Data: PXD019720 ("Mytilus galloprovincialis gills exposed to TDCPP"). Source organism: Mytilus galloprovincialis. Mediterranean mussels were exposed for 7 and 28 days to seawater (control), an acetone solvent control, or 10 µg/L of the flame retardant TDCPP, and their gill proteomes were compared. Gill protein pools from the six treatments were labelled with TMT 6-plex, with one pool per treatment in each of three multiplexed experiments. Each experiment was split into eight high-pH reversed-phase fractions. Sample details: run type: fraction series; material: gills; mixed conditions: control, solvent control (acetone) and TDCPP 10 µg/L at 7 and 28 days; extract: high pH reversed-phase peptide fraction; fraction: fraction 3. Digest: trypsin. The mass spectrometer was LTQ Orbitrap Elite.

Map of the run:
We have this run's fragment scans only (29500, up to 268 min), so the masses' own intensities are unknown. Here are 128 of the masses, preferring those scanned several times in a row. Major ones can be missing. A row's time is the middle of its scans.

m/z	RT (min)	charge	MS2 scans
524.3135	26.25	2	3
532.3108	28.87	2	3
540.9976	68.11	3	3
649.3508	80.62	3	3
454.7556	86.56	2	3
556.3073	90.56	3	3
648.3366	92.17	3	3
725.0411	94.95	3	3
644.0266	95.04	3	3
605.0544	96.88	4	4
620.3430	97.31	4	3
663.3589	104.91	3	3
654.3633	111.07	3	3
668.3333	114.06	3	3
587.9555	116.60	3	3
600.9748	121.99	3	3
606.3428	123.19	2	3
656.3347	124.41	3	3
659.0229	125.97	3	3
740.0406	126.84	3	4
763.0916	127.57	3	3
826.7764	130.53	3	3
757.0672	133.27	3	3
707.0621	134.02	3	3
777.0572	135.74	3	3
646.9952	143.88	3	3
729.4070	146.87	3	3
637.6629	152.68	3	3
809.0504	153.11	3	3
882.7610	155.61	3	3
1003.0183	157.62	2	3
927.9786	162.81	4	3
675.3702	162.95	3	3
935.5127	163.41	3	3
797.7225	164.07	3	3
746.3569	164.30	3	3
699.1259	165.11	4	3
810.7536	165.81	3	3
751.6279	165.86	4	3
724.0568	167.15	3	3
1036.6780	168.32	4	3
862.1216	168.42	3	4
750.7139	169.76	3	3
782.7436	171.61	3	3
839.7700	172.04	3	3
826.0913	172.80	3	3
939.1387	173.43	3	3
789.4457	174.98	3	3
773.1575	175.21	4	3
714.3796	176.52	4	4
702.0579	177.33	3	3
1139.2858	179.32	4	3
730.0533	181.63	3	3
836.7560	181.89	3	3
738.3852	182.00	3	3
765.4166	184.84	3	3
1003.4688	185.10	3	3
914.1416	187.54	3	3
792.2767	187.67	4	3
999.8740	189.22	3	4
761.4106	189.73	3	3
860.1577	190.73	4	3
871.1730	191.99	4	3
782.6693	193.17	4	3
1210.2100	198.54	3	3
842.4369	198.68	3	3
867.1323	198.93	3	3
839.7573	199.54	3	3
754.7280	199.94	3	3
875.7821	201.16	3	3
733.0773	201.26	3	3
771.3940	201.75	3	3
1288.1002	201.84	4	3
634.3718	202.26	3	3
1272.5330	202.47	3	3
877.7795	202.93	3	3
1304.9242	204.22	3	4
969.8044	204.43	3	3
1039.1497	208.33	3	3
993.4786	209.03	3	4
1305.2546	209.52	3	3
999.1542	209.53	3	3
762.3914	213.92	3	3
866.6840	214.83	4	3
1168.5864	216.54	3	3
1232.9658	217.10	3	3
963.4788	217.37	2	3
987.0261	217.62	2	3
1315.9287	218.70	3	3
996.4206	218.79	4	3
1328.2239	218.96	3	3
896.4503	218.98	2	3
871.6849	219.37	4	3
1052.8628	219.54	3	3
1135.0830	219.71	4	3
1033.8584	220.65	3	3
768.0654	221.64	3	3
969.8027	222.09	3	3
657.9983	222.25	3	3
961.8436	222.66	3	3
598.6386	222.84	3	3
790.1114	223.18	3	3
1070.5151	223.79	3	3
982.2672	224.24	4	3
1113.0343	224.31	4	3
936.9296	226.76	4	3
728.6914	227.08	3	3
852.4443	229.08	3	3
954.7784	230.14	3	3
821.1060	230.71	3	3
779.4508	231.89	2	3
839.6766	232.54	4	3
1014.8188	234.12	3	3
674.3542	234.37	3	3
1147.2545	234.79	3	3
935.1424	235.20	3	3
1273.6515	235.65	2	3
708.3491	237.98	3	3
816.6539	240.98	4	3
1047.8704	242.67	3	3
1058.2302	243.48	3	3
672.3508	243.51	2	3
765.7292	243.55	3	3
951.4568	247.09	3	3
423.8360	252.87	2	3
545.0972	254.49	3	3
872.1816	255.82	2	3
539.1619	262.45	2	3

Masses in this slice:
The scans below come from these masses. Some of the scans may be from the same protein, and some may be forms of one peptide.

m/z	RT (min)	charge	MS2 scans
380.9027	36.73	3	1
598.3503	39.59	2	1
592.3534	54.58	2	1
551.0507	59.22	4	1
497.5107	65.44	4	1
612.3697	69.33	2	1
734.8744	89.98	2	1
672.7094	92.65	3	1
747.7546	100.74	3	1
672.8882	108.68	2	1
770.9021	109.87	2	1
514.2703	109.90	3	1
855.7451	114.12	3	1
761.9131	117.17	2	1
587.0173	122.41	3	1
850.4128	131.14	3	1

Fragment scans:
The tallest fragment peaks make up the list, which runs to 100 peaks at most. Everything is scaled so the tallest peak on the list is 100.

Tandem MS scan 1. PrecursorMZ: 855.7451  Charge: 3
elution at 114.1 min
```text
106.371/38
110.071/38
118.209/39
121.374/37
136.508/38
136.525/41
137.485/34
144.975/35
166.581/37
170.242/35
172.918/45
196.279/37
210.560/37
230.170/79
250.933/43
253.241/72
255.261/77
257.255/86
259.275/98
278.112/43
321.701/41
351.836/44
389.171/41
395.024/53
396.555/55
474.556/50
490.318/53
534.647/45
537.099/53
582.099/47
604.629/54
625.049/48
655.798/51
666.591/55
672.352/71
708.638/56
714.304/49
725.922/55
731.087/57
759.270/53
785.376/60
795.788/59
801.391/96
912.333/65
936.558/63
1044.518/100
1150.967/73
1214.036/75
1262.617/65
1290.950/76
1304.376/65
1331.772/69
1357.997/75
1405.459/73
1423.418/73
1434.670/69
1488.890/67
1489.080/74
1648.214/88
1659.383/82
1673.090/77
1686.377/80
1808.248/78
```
Suggested sequence: (tmt)-QGQEEM(ox)TGISSQYDFENK(tmt) (confidence 0.60)
Annotation:
y2 490.318
y6 1044.518
b4 672.352
b5 801.391
cleaved tag 230.170

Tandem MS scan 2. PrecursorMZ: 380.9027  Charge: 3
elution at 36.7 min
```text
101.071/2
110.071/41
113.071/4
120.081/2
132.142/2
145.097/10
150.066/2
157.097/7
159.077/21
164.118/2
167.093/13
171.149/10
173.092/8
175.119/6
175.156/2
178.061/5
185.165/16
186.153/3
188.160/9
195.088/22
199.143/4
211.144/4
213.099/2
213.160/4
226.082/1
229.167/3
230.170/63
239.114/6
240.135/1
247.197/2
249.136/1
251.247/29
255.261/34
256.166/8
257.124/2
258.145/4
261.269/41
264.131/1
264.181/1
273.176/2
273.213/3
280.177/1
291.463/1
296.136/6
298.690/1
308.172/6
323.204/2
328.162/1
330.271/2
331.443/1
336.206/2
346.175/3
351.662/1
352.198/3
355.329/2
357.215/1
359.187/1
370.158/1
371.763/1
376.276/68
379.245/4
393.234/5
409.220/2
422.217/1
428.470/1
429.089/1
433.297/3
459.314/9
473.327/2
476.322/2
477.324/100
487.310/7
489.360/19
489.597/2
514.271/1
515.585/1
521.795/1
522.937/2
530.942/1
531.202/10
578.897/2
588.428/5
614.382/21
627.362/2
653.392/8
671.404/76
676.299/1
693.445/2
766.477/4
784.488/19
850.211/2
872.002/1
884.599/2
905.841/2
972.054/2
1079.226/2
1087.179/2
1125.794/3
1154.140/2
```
Suggested sequence: TGVVIGHTK(tmt) (confidence 0.99)
Annotation:
y1 376.276
y2 477.324
y3 614.382
y4 671.404
y4^2 336.206
y5 784.488
b2 159.077
b3 258.145
b4 357.215
y2-H2O 459.314
y3-H2O^2 298.690
y4-H2O 653.392
y5-H2O 766.477
b3-H2O 240.135
internal GV 157.097
internal GH-CO 167.093
internal VV-CO 171.149
internal VI-CO 185.165
internal GH 195.088
internal VV 199.143
internal VI 213.160
internal HT 239.114
internal GVV 256.166
internal GHT 296.136
internal IGH 308.172
internal IGHT 409.220
H immonium 110.071
cleaved tag 230.170

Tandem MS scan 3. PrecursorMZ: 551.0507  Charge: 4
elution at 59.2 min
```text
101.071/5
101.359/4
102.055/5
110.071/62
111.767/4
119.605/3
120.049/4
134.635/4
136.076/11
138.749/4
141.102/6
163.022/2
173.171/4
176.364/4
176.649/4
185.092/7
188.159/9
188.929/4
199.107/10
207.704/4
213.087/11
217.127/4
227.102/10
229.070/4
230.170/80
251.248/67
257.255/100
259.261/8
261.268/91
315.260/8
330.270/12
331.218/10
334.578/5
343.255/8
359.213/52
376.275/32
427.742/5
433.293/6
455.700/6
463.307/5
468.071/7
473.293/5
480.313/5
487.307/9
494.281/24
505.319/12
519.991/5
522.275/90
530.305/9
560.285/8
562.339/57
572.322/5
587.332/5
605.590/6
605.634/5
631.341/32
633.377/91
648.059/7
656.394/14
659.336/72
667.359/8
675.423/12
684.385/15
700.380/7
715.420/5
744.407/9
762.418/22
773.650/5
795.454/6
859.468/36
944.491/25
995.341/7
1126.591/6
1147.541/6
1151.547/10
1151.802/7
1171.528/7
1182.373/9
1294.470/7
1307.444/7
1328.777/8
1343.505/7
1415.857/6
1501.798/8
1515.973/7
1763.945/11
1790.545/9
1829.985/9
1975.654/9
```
Suggested sequence: (tmt)-EYHPDK(tmt)NPEAGEK(tmt) (confidence 0.99)
Annotation:
y1 376.275
y2 505.319
y3 562.339
y4 633.377
y5 762.418
y6 859.468
b1 359.213
b2 522.275
b3 659.336
y2-H2O 487.307
y5-H2O 744.407
a1 331.218
a2 494.281
a3 631.341
internal PD-CO 185.092
internal PE-CO 199.107
internal PD 213.087
internal PE 227.102
internal DK(tmt) 473.293
internal DK(tmt)N 587.332
internal PDK(tmt)N 684.385
E immonium 102.055
H immonium 110.071
Y immonium 136.076
cleaved tag 230.170

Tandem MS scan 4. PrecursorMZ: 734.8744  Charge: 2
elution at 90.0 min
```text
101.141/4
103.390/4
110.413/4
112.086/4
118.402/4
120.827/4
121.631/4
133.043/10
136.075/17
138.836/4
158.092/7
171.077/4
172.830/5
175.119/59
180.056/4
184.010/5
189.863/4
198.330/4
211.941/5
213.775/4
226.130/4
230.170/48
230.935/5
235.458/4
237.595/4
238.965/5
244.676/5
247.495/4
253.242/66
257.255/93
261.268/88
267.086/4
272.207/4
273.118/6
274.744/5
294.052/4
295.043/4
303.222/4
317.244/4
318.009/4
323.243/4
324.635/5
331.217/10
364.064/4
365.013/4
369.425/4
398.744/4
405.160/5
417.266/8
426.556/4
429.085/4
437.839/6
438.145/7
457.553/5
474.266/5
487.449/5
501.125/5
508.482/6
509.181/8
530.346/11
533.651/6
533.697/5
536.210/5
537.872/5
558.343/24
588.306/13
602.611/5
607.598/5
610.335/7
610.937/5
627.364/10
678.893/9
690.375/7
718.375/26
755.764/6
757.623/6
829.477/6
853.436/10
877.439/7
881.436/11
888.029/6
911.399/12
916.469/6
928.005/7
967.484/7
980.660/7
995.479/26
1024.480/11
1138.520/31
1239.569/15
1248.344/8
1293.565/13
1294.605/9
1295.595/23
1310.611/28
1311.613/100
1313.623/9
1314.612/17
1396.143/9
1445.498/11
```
Suggested sequence: (tmt)-TNIC(cam)YNAIDR (confidence 0.99)
Annotation:
y1 175.119
y4 474.266
y5 588.306
y7 911.399
y8 1024.480
y9 1138.520
b1 331.217
b3 558.343
b4 718.375
b5 881.436
b6 995.479
y1-NH3 158.092
y2-NH3 273.118
a1 303.222
a2 417.266
a3 530.346
a4 690.375
a5 853.436
a6 967.484
internal C(cam)YN 438.145
internal C(cam)YNA 509.181
R-NH3 immonium 112.086
C(cam) immonium 133.043
Y immonium 136.075
cleaved tag 230.170

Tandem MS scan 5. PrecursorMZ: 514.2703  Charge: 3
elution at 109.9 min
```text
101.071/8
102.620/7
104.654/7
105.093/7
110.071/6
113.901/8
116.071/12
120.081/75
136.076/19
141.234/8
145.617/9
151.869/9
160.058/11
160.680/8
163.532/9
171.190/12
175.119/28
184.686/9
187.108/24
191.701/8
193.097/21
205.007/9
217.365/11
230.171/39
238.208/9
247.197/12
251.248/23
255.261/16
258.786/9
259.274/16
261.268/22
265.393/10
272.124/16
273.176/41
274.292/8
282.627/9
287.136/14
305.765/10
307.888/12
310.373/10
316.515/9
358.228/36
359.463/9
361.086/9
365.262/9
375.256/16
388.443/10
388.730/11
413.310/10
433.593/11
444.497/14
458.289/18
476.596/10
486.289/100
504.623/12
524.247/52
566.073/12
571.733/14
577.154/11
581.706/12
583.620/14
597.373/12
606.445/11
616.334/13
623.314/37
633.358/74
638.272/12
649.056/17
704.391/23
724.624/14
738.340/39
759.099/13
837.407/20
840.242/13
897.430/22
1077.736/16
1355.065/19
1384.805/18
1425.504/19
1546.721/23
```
Suggested sequence: (tmt)-QQFAVDVGYER (confidence 0.99)
Annotation:
y1 175.119
y4 524.247
y5 623.314
y6 738.340
y7 837.407
b1 358.228
b2 486.289
b3 633.358
b4 704.391
y2-NH3 287.136
b3-NH3 616.334
a2 458.289
internal DVG 272.124
Q immonium 101.071
F immonium 120.081
Y immonium 136.076
cleaved tag 230.171

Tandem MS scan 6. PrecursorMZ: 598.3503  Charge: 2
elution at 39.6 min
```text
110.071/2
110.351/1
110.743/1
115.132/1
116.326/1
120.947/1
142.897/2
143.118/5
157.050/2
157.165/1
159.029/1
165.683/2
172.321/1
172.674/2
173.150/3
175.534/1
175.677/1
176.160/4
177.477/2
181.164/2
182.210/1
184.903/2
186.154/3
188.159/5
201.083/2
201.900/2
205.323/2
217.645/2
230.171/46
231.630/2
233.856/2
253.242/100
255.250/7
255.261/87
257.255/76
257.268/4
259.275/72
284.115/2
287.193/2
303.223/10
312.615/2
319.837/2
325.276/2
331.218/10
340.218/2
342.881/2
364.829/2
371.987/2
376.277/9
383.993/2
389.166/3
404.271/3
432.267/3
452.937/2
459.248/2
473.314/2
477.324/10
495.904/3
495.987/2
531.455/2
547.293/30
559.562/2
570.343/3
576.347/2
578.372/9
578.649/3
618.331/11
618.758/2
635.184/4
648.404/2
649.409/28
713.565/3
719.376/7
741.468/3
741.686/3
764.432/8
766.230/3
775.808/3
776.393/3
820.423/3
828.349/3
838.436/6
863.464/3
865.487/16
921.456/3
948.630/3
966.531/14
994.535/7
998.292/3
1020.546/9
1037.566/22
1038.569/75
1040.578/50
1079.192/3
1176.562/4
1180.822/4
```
Suggested sequence: (tmt)-TTDATTK(tmt) (confidence 0.99)
Annotation:
y1 376.277
y2 477.324
y3 578.372
y4 649.409
y5 764.432
y6 865.487
b1 331.218
b2 432.267
b3 547.293
b4 618.331
b5 719.376
b6 820.423
a1 303.223
a2 404.271
cleaved tag 230.171

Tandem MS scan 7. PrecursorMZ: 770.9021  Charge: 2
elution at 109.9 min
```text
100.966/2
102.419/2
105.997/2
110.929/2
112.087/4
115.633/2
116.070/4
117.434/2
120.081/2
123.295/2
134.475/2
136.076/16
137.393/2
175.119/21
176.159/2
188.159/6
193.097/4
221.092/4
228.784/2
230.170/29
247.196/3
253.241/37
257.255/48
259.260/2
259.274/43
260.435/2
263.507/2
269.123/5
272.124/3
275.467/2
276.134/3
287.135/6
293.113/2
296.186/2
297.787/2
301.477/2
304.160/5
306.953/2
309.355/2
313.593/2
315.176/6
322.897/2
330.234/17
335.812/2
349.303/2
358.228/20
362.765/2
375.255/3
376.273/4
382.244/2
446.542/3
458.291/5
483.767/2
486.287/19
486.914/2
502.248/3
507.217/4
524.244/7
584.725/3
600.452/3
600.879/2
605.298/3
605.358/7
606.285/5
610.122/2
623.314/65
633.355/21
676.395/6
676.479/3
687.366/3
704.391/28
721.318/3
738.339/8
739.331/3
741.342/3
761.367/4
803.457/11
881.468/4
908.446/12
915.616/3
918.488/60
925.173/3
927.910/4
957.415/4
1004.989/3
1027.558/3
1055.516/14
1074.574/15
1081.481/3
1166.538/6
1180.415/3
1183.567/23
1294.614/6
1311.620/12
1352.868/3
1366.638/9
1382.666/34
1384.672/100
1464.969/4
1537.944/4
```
The same neutral mass as scan 5, in a different charge state and at about the same time. Shared peaks include scan 5's b1, b2, b3, b4, y1, y4, y5 and y6.
Suggested sequence: (tmt)-QQFAVDVGYER (confidence 0.99)
Annotation:
y1 175.119
y2 304.160
y4 524.244
y5 623.314
y6 738.339
y8 908.446
y9 1055.516
y10 1183.567
b1 358.228
b2 486.287
b3 633.355
b4 704.391
b5 803.457
b6 918.488
b8 1074.574
y2-NH3 287.135
y4-NH3 507.217
y5-H2O 605.298
y5-NH3 606.285
y6-NH3 721.318
y10-NH3 1166.538
b4-NH3 687.366
a1 330.234
a2 458.291
a3 605.358
a4 676.395
internal GY-CO 193.097
internal GY 221.092
internal DVG 272.124
internal QF 276.134
internal YE 293.113
R-NH3 immonium 112.087
F immonium 120.081
Y immonium 136.076
cleaved tag 230.170

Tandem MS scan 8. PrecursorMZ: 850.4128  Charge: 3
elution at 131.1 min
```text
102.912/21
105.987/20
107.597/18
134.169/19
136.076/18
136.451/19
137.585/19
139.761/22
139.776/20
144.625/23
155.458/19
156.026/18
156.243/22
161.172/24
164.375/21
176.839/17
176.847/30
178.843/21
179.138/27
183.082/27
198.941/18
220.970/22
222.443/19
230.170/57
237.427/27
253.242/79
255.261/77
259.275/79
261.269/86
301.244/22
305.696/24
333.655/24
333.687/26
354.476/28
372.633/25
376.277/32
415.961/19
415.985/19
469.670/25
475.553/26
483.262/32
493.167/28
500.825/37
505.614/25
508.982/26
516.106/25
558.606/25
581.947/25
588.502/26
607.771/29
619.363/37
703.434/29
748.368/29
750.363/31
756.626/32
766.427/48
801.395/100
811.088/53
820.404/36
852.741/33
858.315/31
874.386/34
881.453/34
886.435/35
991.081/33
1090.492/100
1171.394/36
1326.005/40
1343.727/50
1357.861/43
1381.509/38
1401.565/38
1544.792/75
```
Suggested sequence: (tmt)-QGQEEMTGISSQYDFENK(tmt) (confidence 0.90)
Annotation:
y1 376.277
y3 619.363
y4 766.427
y5 881.453
b5 801.395
b8 1090.492
y11-NH3^2 750.363
Y immonium 136.076
cleaved tag 230.170

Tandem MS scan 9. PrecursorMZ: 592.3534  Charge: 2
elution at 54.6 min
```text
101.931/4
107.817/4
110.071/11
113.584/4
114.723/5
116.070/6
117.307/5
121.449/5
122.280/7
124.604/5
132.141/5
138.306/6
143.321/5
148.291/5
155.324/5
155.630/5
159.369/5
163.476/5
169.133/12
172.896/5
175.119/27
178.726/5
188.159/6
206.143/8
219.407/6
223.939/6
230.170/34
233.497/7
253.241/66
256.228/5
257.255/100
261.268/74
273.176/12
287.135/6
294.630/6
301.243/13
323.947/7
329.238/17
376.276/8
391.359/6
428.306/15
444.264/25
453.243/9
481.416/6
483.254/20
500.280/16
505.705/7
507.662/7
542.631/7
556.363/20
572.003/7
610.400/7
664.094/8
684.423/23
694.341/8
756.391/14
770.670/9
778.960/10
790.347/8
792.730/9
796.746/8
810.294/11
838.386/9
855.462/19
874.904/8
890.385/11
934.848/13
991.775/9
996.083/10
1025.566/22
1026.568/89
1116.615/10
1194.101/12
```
Suggested sequence: (tmt)-VVQQPVER (confidence 0.98)
Annotation:
y1 175.119
y4 500.280
y6 756.391
y7 855.462
b1 329.238
b2 428.306
b3 556.363
b4 684.423
y2-NH3 287.135
y4-NH3 483.254
a1 301.243
cleaved tag 230.170

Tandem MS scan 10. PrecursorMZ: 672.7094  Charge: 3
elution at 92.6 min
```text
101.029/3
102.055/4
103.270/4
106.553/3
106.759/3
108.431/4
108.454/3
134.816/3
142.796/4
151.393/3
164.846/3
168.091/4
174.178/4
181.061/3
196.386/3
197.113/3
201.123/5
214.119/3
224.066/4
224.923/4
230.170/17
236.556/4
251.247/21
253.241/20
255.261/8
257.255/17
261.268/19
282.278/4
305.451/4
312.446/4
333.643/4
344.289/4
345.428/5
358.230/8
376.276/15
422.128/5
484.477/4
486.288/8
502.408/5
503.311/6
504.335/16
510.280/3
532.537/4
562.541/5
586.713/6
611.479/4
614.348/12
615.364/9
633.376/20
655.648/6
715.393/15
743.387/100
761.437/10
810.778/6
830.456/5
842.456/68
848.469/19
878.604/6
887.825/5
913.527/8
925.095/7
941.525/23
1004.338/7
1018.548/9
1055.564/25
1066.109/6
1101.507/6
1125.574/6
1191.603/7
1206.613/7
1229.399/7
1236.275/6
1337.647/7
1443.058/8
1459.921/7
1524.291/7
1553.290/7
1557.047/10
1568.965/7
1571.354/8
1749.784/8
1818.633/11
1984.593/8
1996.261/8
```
Suggested sequence: (tmt)-QQQEVVNLSQEQK(tmt) (confidence 0.99)
Annotation:
y1 376.276
y2 504.335
y3 633.376
y4 761.437
y5 848.469
b1 358.230
b2 486.288
b3 614.348
b4 743.387
b5 842.456
b6 941.525
b7 1055.564
y3-H2O 615.364
y5-H2O 830.456
a4 715.393
a6 913.527
internal LS 201.123
internal VN 214.119
E immonium 102.055
cleaved tag 230.170

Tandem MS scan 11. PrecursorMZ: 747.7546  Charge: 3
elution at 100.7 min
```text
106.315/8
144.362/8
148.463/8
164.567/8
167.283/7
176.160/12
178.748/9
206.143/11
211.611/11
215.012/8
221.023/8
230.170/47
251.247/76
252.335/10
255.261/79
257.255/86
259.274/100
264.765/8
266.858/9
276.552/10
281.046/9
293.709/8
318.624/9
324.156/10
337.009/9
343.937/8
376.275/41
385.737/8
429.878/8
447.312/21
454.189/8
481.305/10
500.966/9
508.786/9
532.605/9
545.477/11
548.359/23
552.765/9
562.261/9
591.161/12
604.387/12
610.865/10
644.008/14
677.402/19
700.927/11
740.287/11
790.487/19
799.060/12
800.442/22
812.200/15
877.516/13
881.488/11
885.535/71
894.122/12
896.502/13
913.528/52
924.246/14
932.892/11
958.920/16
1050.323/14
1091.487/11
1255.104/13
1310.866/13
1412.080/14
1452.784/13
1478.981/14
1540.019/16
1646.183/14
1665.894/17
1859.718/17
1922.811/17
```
Suggested sequence: (tmt)-EREVGIPPEQSLETAK(tmt) (confidence 0.99)
Annotation:
y1 376.275
y2 447.312
y3 548.359
y4 677.402
y5 790.487
y6 877.516
b5 800.442
b6 913.528
b6-NH3 896.502
a6 885.535
cleaved tag 230.170

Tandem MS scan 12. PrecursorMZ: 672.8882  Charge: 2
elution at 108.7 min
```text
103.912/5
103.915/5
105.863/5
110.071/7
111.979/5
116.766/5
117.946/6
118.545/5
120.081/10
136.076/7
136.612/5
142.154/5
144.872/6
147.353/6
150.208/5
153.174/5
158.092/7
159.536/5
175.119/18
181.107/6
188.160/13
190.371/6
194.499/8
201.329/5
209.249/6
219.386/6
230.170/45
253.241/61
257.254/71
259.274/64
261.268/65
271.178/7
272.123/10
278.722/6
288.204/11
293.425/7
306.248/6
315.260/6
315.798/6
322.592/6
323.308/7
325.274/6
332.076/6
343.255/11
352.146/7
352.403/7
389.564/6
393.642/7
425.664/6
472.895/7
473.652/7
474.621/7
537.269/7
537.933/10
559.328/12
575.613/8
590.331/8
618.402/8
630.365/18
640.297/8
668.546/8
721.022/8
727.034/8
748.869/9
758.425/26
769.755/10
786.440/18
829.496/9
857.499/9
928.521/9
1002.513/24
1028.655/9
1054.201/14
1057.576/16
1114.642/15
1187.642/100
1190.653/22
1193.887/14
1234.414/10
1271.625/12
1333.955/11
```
Suggested sequence: (tmt)-LTDAQVAELR (confidence 0.99)
Annotation:
y1 175.119
y2 288.204
y7 786.440
y9 1002.513
b1 343.255
b3 559.328
b4 630.365
b5 758.425
b6 857.499
b7 928.521
b8 1057.576
y1-NH3 158.092
y2-NH3 271.178
a1 315.260
a6 829.496
cleaved tag 230.170

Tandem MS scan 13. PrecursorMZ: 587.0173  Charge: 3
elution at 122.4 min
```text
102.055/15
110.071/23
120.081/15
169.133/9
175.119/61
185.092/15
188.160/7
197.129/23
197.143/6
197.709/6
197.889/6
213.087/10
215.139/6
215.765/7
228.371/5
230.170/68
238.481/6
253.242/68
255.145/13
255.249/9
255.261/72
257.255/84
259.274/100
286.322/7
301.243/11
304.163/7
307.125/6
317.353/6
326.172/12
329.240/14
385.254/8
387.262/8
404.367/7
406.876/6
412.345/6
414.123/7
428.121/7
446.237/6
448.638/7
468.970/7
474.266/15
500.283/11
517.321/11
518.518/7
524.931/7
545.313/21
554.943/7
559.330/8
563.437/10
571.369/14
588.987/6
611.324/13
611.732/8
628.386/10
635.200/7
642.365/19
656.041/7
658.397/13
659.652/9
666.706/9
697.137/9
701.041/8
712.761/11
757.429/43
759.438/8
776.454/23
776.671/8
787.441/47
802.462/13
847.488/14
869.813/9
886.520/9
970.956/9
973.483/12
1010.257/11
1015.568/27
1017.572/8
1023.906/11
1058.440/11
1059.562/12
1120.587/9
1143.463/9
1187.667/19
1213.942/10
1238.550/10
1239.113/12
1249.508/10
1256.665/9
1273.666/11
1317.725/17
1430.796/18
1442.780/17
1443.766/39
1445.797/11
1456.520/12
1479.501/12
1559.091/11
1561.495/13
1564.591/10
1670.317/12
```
Suggested sequence: (tmt)-VLEGEVEK(tmt)LER (confidence 0.90)
Annotation:
y1 175.119
y2 304.163
y9 1317.725
y10 1430.796
b1 329.240
b3 571.369
b4 628.386
b5 757.429
y5-NH3 886.520
a1 301.243
E immonium 102.055
cleaved tag 230.170

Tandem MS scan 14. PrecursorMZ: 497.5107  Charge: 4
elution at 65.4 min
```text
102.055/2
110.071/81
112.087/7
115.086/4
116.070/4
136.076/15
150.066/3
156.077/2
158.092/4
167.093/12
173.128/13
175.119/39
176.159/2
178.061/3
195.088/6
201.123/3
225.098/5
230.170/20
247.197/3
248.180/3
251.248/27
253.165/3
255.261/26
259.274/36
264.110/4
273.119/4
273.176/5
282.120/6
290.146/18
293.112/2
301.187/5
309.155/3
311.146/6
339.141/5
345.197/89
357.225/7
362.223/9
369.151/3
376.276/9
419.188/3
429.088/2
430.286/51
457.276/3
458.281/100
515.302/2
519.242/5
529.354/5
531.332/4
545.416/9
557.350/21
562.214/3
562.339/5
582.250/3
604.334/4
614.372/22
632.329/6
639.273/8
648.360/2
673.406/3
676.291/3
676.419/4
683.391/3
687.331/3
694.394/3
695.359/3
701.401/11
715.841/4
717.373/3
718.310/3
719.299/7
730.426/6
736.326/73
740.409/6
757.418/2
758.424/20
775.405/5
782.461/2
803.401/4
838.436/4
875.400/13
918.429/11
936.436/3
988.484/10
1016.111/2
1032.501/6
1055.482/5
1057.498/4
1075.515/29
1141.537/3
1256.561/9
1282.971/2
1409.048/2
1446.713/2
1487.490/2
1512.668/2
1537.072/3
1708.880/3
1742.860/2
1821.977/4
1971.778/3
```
Suggested sequence: (tmt)-DIVGSGHSIRPGYEDR (confidence 0.99)
Annotation:
y1 175.119
y2 290.146
y3 419.188
y4 582.250
y5 639.273
y6 736.326
y12^2 687.331
y13^2 715.841
b1 345.197
b2 458.281
b3 557.350
b4 614.372
b5 701.401
b6 758.424
y1-NH3 158.092
y2-NH3 273.119
y6-H2O 718.310
y6-NH3 719.299
y7-NH3 875.400
y8-NH3 988.484
y9-NH3 1075.515
b5-H2O 683.391
b6-H2O 740.409
a2 430.286
a3 529.354
a5 673.406
a6 730.426
internal GH-CO 167.093
internal SI-CO 173.128
internal GH 195.088
internal SI 201.123
internal HS 225.098
internal SGH-H2O 264.110
internal SGH 282.120
internal YE 293.112
internal GSGH 339.141
internal SIR 357.225
internal SGHS 369.151
internal PGYED 562.214
E immonium 102.055
H immonium 110.071
R-NH3 immonium 112.087
Y immonium 136.076
cleaved tag 230.170

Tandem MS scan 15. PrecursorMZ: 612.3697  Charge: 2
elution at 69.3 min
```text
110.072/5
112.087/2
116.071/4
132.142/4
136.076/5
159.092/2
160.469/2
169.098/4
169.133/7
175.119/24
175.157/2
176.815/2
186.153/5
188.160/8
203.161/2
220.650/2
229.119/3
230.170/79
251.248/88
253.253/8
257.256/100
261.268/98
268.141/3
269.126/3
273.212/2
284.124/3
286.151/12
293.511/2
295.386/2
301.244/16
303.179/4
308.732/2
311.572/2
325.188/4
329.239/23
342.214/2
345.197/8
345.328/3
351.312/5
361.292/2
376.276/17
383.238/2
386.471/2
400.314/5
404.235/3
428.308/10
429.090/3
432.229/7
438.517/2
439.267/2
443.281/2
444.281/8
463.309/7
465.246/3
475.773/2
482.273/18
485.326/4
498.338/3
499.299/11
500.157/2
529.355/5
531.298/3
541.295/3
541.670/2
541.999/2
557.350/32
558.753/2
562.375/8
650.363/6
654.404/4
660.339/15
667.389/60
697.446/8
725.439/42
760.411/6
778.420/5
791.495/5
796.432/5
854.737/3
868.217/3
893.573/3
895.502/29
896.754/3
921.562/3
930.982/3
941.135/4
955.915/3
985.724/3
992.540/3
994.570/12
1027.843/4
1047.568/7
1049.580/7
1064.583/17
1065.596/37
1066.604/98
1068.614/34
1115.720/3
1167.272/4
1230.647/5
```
Suggested sequence: (tmt)-VVEPAPVQR (confidence 0.99)
Annotation:
y1 175.119
y2 303.179
y4 499.299
y6 667.389
y7 796.432
y8 895.502
b1 329.239
b2 428.308
b3 557.350
b4 654.404
b5 725.439
b7 921.562
y2-NH3 286.151
y4-NH3 482.273
y6-NH3 650.363
y7-H2O 778.420
a1 301.244
a2 400.314
a3 529.355
a5 697.446
a7 893.573
internal PVQ 325.188
R-NH3 immonium 112.087
cleaved tag 230.170

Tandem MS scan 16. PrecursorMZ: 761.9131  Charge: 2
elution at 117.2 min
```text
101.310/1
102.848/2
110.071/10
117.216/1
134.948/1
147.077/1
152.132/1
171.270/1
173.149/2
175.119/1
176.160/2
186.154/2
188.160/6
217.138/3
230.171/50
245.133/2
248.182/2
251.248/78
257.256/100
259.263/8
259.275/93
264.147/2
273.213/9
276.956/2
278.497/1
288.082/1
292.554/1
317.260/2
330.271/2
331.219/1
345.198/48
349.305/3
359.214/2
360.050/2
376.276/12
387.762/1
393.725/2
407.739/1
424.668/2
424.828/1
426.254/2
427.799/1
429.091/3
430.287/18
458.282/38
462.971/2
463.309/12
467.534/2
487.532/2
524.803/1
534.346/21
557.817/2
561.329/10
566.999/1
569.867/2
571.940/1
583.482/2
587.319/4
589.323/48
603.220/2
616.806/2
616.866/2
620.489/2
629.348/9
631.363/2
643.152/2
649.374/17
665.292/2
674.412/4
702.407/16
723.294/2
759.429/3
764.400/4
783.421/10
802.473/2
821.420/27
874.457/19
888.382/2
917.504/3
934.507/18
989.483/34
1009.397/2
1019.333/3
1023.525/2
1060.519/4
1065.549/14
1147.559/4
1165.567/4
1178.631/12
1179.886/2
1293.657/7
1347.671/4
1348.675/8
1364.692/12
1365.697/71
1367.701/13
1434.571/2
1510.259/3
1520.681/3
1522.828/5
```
Suggested sequence: (tmt)-DLMIGDDASK(tmt) (confidence 0.99)
Annotation:
y1 376.276
y2 463.309
y3 534.346
y4 649.374
y5 764.400
y6 821.420
y7 934.507
y8 1065.549
y9 1178.631
b1 345.198
b2 458.282
b3 589.323
b4 702.407
b5 759.429
b6 874.457
b7 989.483
b8 1060.519
b9 1147.559
y4-H2O 631.363
a2 430.287
a3 561.329
a4 674.412
parent 1522.828
internal GDD 288.082
cleaved tag 230.171

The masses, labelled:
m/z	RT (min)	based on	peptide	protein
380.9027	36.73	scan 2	TGVVIGHTK(tmt)	Profilin (A0A8B6FT25)
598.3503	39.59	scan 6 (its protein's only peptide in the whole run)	(tmt)-TTDATTK(tmt)	Ankyrin repeat domain-containing protein 45 (A0A8B6HE85) (rests on one peptide)
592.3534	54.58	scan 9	(tmt)-VVQQPVER	Uncharacterized protein (A0A8B6CUP4)
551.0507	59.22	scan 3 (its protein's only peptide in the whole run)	(tmt)-EYHPDK(tmt)NPEAGEK(tmt)	DnaJ homolog subfamily A member 2 (A0A8B6CJG7) (rests on one peptide)
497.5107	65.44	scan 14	(tmt)-DIVGSGHSIRPGYEDR	non-specific serine/threonine protein kinase (A0A8B6EE61)
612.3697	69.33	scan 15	(tmt)-VVEPAPVQR	Uncharacterized protein (A0A8B6CUP4)
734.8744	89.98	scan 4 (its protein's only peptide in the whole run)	(tmt)-TNIC(cam)YNAIDR	acetate--CoA ligase (A0A8B6DFQ1) (rests on one peptide)
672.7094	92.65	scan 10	(tmt)-QQQEVVNLSQEQK(tmt)	non-specific serine/threonine protein kinase (A0A8B6EE61)
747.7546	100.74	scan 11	(tmt)-EREVGIPPEQSLETAK(tmt)	Actin-related protein 3 (A0A8B6HDJ4)
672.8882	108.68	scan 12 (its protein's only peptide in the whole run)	(tmt)-LTDAQVAELR	ATP-dependent RNA helicase DDX42 (A0A140D2S5) (rests on one peptide)
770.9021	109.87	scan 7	(tmt)-QQFAVDVGYER	Actin-related protein 3 (A0A8B6HDJ4)
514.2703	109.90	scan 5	(tmt)-QQFAVDVGYER	Actin-related protein 3 (A0A8B6HDJ4)
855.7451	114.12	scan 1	(tmt)-QGQEEM(ox)TGISSQYDFENK(tmt) (uncertain)	non-specific serine/threonine protein kinase (A0A8B6EE61), if the peptide is right
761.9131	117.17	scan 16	(tmt)-DLMIGDDASK(tmt)	Actin-related protein 2 (A0A8B6EGI0)
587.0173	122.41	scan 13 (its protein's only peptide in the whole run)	(tmt)-VLEGEVEK(tmt)LER	Transforming acidic coiled-coil-containing protein 2 (A0A8B6EF92) (rests on one peptide)
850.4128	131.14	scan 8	(tmt)-QGQEEMTGISSQYDFENK(tmt)	non-specific serine/threonine protein kinase (A0A8B6EE61)

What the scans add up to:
- Scans 5, 7 and 11: 2 peptides of Actin-related protein 3 (MGAL_10B075823, A0A8B6HDJ4). These scans cover residues 217-232 and 272-282 of its 425 residues.
- Scans 8, 10 and 14: 3 peptides of non-specific serine/threonine protein kinase (MGAL_10B089353, A0A8B6EE61). These scans cover residues 29-41, 52-67 and 174-191 of its 937 residues. Scan 1 may belong here too.
- Scans 9 and 15: 2 peptides of Uncharacterized protein (MGAL_10B071559, A0A8B6CUP4). These scans cover residues 173-180 and 229-237 of its 353 residues.